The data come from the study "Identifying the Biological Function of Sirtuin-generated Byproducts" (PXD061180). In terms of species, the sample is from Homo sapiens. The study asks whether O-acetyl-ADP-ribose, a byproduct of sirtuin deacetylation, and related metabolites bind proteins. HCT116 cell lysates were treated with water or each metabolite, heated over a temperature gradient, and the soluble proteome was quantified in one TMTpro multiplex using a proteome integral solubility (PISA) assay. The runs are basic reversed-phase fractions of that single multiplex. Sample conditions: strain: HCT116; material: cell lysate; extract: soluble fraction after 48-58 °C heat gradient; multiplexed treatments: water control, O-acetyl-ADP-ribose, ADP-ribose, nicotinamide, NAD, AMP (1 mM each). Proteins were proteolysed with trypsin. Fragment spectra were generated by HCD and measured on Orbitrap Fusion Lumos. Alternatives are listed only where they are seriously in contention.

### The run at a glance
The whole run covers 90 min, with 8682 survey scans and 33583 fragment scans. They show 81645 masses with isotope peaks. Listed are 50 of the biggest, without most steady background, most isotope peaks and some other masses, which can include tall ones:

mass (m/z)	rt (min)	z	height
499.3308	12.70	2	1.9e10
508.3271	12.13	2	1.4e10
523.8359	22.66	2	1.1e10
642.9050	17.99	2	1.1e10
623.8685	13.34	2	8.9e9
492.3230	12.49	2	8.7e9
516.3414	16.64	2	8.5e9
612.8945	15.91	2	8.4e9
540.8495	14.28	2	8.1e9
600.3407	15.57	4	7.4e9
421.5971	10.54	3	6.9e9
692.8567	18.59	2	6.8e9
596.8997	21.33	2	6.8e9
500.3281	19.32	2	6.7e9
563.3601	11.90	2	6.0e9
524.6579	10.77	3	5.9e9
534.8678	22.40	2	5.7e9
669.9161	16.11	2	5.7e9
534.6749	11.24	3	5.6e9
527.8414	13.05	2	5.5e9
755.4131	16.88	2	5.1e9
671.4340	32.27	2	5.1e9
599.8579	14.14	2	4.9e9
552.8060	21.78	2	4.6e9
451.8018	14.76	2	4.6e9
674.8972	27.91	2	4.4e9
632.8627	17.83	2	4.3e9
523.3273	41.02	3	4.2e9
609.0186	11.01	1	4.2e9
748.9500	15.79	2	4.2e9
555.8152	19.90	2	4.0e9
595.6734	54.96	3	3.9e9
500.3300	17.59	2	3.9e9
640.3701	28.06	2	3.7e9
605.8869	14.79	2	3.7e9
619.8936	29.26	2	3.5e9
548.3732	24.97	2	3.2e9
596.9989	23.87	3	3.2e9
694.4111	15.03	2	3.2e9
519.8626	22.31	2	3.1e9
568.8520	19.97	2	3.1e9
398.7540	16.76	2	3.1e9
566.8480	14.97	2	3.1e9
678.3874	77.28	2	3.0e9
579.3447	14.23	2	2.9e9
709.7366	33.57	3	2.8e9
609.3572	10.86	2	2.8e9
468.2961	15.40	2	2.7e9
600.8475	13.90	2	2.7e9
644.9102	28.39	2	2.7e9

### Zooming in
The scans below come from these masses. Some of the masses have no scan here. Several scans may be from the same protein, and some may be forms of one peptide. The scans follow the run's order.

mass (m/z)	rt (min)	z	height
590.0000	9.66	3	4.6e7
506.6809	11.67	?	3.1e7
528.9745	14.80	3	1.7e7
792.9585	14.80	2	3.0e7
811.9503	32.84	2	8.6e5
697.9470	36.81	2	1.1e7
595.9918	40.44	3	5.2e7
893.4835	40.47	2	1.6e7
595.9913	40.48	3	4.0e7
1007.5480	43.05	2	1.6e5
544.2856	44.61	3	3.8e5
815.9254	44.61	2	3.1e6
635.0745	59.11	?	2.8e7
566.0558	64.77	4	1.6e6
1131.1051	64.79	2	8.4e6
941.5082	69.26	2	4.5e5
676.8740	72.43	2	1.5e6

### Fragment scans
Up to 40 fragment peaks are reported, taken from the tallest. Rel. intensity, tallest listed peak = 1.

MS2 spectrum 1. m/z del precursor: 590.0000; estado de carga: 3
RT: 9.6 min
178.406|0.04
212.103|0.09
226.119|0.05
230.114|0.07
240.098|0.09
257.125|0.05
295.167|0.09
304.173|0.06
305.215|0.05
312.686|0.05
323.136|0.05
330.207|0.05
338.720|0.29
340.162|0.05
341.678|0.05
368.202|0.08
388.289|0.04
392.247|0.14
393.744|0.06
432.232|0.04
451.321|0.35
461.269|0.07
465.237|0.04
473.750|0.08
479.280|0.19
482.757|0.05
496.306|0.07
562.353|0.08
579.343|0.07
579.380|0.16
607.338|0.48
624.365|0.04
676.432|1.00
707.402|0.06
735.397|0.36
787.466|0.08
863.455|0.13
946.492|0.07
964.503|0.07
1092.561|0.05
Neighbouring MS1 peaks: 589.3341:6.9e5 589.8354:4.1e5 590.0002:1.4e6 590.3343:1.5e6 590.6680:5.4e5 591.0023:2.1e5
Fragment assignments: 451.321 is y1 +K[+304.2071] | 579.380 is y2 +Q | 676.432 is y3 +P | 338.720 is y3^2 | 392.247 is b1 +[+304.2071]-S | 479.280 is b2 +S | 607.338 is b3 +Q | 735.397 is b4 +Q | 863.455 is b5 +Q | 964.503 is b6 +T | 1092.561 is b7 +Q | 562.353 is y2-17 | 330.207 is y3-17^2 | 787.466 is y4-17 | 461.269 is b2-18 | 946.492 is b6-18 | 579.343 is a3 | 707.402 is a4 | 212.103 is QT-18 internal | 226.119 is QP internal | 230.114 is QT internal | 257.125 is QQ internal | 305.215 is tag ion
Call: [+304.2071]-SSQQQTQPQK[+304.2071] 99%

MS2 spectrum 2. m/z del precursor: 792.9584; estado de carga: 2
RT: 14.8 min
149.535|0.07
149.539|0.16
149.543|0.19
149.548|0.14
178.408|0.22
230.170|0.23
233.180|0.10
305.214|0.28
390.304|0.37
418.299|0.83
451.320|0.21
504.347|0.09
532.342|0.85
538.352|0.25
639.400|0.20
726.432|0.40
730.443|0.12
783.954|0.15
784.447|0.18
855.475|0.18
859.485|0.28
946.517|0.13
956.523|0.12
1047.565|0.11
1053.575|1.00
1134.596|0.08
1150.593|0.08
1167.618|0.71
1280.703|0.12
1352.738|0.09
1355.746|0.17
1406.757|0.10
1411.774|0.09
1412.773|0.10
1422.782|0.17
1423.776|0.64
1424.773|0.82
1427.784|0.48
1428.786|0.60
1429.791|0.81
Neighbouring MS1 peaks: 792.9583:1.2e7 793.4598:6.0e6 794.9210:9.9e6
Fragment assignments: 451.320 is y1 +K[+304.2071] | 538.352 is y2 +S | 639.400 is y3 +T | 726.432 is y4 +S | 855.475 is y5 +E | 956.523 is y6 +T | 1053.575 is y7 +P | 1167.618 is y8 +N | 418.299 is b1 +[+304.2071]-I | 532.342 is b2 +N | 730.443 is b4 +PT | 859.485 is b5 +E | 946.517 is b6 +S | 1047.565 is b7 +T | 1134.596 is b8 +S | 1150.593 is y8-17 | 390.304 is a1 | 504.347 is a2 | 783.954 is p-18^2 | 784.447 is p-17^2 | 305.214 is tag ion
Call: [+304.2071]-INPTESTSK[+304.2071] 99%

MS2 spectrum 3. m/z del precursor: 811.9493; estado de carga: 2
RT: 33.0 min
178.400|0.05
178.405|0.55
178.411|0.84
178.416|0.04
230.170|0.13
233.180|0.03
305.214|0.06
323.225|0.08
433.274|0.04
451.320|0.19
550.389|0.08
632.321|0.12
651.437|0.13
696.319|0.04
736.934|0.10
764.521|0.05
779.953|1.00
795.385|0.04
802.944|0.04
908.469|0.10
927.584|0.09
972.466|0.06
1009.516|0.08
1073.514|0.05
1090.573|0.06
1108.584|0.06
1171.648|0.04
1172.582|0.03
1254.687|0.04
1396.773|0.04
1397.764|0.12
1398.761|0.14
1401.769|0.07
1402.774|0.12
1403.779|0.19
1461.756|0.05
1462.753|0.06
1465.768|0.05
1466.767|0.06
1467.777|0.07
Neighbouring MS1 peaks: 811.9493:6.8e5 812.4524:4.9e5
Fragment assignments: 451.320 is y1 +K[+304.2071] | 550.389 is y2 +V | 651.437 is y3 +T | 764.521 is y4 +L | 927.584 is y5 +Y | 1171.648 is y7 +ED | 696.319 is b3 +[+304.2071]-M[+15.9949]ED | 972.466 is b5 +YL | 1073.514 is b6 +T | 1172.582 is b7 +V | 632.321 is b3-64 | 795.385 is b4-64 | 908.469 is b5-64 | 1009.516 is b6-64 | 1108.584 is b7-64 | 779.953 is p-64^2 | 802.944 is p-18^2 | 305.214 is tag ion
Call: [+304.2071]-M[+15.9949]EDYLTVK[+304.2071] 99%

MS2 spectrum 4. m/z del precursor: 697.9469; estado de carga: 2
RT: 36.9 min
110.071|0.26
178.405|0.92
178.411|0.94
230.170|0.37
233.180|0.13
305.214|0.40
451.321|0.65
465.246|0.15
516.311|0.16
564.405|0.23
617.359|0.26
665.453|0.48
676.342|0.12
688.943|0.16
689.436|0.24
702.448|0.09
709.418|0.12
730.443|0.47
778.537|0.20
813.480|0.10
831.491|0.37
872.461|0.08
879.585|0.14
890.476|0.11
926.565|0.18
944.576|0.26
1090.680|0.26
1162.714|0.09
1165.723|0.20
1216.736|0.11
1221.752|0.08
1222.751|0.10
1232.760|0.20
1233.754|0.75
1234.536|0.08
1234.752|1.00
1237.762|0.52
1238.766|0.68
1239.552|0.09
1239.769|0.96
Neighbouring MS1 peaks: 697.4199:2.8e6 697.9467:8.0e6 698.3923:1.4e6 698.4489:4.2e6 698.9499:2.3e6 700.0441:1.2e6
Fragment assignments: 451.321 is y1 +K[+304.2071] | 564.405 is y2 +L | 665.453 is y3 +T | 778.537 is y4 +L | 879.585 is y5 +T | 516.311 is b2 +[+304.2071]-PN | 617.359 is b3 +T | 730.443 is b4 +L | 831.491 is b5 +T | 944.576 is b6 +L | 813.480 is b5-18 | 926.565 is b6-18 | 702.448 is a4 | 688.943 is p-18^2 | 689.436 is p-17^2 | 305.214 is tag ion
Call: [+304.2071]-PNTLTLK[+304.2071] 99%

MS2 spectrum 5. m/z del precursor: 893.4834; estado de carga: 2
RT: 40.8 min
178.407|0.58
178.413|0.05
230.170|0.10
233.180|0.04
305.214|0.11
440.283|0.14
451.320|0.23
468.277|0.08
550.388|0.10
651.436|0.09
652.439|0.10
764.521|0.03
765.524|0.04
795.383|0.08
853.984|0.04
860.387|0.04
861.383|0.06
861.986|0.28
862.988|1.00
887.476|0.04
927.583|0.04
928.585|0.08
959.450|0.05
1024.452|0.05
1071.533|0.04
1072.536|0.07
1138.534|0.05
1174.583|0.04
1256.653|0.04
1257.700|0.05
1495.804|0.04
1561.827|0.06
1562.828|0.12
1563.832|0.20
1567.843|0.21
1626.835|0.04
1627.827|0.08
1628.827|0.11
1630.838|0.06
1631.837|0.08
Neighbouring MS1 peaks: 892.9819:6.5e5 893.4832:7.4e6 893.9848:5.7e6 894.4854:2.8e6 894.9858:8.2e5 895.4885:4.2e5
Compared with scan 3, the neutral mass is about 163.07 Da heavier. Recurring here: that scan's y1, y2, y3, y4 and y5.
Fragment assignments: 451.320 is y1 +K[+304.2071] | 550.388 is y2 +V | 651.436 is y3 +T | 764.521 is y4 +L | 927.583 is y5 +Y | 468.277 is b1 +[+304.2071]-Y | 795.383 is b4-64 | 1071.533 is b6-64 | 440.283 is a1 | 305.214 is tag ion
Call: [+304.2071]-YM[+15.9949]EDYLTVK[+304.2071] 99%

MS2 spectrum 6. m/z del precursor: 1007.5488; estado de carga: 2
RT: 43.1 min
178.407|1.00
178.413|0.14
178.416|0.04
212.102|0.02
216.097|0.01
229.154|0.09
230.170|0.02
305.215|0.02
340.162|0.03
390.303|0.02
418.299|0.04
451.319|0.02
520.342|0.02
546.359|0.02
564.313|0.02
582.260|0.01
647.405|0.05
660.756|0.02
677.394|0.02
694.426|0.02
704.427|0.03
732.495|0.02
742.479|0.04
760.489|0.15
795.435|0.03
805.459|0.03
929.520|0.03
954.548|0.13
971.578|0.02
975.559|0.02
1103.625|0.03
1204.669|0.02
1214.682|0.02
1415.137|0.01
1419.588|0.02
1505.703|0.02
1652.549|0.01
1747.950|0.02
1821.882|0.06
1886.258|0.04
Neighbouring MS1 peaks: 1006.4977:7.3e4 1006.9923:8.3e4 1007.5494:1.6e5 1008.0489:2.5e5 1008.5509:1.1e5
Fragment assignments: 229.154 is y2 +PL | 418.299 is b1 +[+304.2071]-I | 546.359 is b2 +Q | 647.405 is b3 +T | 760.489 is b4 +L | 971.578 is b6 +PN | 742.479 is b4-18 | 390.303 is a1 | 732.495 is a4 | 340.162 is PNQ internal | 582.260 is PNQNQ internal | 305.215 is tag ion
Call: [+304.2071]-IQTLPNQNQSQTQPL 85% or anything else 15%

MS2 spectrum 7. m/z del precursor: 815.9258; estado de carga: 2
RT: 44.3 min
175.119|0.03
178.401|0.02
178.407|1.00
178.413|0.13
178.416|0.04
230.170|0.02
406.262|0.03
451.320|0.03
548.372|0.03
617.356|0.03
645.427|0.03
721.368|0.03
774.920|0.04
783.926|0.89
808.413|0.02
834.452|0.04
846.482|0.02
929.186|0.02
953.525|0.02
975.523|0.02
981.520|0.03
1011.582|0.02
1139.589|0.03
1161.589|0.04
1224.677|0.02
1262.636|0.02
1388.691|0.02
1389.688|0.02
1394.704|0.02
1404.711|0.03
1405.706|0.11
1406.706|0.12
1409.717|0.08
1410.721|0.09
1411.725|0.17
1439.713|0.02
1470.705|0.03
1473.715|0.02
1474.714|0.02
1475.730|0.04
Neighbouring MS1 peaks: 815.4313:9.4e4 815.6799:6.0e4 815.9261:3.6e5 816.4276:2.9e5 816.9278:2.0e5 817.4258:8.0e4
Fragment assignments: 175.119 is y1 +R | 406.262 is b1 +[+304.2071]-T | 721.368 is b4 +GEE | 834.452 is b5 +I | 981.520 is b6 +F | 1139.589 is b8 +GT | 846.482 is y8-64 | 975.523 is y9-64 | 1161.589 is y11-64 | 953.525 is a6 | 783.926 is p-64^2
Call: [+304.2071]-TGEEIFGTIGM[+15.9949]R 85% or anything else 15%

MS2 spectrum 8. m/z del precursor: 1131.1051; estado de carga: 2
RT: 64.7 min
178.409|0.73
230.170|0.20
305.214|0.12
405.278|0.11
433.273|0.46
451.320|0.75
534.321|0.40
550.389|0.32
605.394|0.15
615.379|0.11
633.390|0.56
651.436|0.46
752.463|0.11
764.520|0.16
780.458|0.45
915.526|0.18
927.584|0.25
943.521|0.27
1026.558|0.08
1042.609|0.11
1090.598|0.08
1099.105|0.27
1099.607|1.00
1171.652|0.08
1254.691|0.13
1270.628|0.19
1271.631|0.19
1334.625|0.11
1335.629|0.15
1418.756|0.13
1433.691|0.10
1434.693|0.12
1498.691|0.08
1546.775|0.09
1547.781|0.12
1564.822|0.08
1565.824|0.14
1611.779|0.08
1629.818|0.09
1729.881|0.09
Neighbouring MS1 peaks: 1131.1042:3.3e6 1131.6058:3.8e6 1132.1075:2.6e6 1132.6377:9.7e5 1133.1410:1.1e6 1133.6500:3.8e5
Relative to scan 5, the neutral mass is about 475.24 Da heavier. Recurring here: scan 5's y1, y2, y3, y4 and y5. Moved by the same mass: that scan's b1 to 943.521 (b5 here).
Fragment assignments: 451.320 is y1 +K[+304.2071] | 550.389 is y2 +V | 651.436 is y3 +T | 764.520 is y4 +L | 927.584 is y5 +Y | 1042.609 is y6 +D | 1171.652 is y7 +E | 433.273 is b1 +[+304.2071]-Q | 534.321 is b2 +T | 633.390 is b3 +V | 780.458 is b4 +F | 943.521 is b5 +Y | 1334.625 is b8 +M[+15.9949]ED | 1254.691 is y8-64 | 1564.822 is y10-64 | 615.379 is b3-18 | 1026.558 is b6-64 | 1270.628 is b8-64 | 1433.691 is b9-64 | 1546.775 is b10-64 | 405.278 is a1 | 605.394 is a3 | 752.463 is a4 | 915.526 is a5 | 1099.105 is p-64^2 | 305.214 is tag ion | 1271.631 is b8-64 isotope | 1335.629 is b8 isotope | 1434.693 is b9-64 isotope | 1547.781 is b10-64 isotope | 1565.824 is y10-64 isotope
Call: [+304.2071]-QTVFYM[+15.9949]EDYLTVK[+304.2071] 99%

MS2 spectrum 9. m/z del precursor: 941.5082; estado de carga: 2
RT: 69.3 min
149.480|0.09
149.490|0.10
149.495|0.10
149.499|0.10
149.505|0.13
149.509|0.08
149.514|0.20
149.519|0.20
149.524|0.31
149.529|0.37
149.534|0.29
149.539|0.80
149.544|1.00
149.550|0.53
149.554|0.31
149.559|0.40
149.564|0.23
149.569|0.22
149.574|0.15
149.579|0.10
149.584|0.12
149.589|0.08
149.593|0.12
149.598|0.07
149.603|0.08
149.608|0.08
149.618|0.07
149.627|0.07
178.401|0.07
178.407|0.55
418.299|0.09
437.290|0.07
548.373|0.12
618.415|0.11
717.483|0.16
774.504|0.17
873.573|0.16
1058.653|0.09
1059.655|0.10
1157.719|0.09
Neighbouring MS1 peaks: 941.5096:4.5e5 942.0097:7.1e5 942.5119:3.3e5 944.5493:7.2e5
Fragment assignments: 418.299 is b1 +[+304.2071]-I | 618.415 is b3 +TV | 717.483 is b4 +V | 774.504 is b5 +G | 873.573 is b6 +V | 1058.653 is b8 +GQ | 1157.719 is b9 +V | 1059.655 is b8 isotope
Call: [+304.2071]-ITVVGVGQVGM[+15.9949]AC[+57.0215]AIS 90%

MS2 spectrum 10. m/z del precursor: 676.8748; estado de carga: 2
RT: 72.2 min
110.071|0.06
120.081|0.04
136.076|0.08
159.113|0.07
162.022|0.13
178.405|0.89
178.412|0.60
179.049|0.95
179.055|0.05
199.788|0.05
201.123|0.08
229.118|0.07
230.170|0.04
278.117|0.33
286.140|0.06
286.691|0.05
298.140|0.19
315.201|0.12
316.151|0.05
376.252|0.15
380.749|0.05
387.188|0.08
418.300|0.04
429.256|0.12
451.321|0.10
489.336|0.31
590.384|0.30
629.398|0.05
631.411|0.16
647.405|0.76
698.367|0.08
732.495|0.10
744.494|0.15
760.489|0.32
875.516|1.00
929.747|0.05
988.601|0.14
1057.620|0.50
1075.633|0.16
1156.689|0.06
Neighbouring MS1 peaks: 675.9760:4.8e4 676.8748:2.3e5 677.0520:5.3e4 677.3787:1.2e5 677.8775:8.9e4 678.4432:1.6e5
Fragment assignments: 179.049 is y1 +C[+57.0215] | 278.117 is y2 +V | 376.252 is b1 +[+304.2071]-A | 489.336 is b2 +L | 590.384 is b3 +T | 647.405 is b4 +G | 760.489 is b5 +I | 875.516 is b6 +D | 988.601 is b7 +L | 1075.633 is b8 +S | 629.398 is b4-18 | 1057.620 is b8-18 | 1156.689 is b9-18 | 732.495 is a5 | 201.123 is LS internal | 229.118 is ID internal | 286.140 is GID internal | 298.140 is DLS-18 internal | 316.151 is DLS internal | 387.188 is TGID internal
Call: [+304.2071]-ALTGIDLSVC[+57.0215] 99%

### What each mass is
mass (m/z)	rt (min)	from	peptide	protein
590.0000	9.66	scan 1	[+304.2071]-SSQQQTQPQK[+304.2071]	CCAR1
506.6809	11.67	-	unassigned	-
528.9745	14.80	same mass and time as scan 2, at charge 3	[+304.2071]-INPTESTSK[+304.2071]	MOSPD2
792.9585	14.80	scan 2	[+304.2071]-INPTESTSK[+304.2071]	MOSPD2
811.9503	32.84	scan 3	[+304.2071]-M[+15.9949]EDYLTVK[+304.2071]	PRMT1
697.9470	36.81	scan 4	[+304.2071]-PNTLTLK[+304.2071]	MOSPD2
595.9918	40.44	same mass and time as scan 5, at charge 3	[+304.2071]-YM[+15.9949]EDYLTVK[+304.2071]	PRMT1
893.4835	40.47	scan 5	[+304.2071]-YM[+15.9949]EDYLTVK[+304.2071]	PRMT1
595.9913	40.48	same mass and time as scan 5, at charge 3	[+304.2071]-YM[+15.9949]EDYLTVK[+304.2071]	PRMT1
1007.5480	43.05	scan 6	[+304.2071]-IQTLPNQNQSQTQPL	CCAR1
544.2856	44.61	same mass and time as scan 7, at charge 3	[+304.2071]-TGEEIFGTIGM[+15.9949]R	PRMT1
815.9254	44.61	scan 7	[+304.2071]-TGEEIFGTIGM[+15.9949]R	PRMT1
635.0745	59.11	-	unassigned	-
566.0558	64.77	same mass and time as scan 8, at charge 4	[+304.2071]-QTVFYM[+15.9949]EDYLTVK[+304.2071]	PRMT1
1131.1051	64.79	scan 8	[+304.2071]-QTVFYM[+15.9949]EDYLTVK[+304.2071]	PRMT1
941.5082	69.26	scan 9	[+304.2071]-ITVVGVGQVGM[+15.9949]AC[+57.0215]AIS	LDHB
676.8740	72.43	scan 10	[+304.2071]-ALTGIDLSVC[+57.0215]	CCAR1

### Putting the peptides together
- Scans 1, 6 and 10: 3 peptides of Cell division cycle and apoptosis regulator protein 1 (CCAR1, Q8IX12). These scans cover residues 137-146, 205-219 and 530-539 of its 1150 residues.
- Scans 2 and 4: 2 peptides of Motile sperm domain-containing protein 2 (MOSPD2, Q8NHP6). These scans cover residues 294-302 and 450-456 of its 518 residues.
- Scans 3, 5, 7 and 8: 4 peptides of Protein arginine N-methyltransferase 1 (PRMT1, Q99873). These scans cover residues 314-338 of its 371 residues.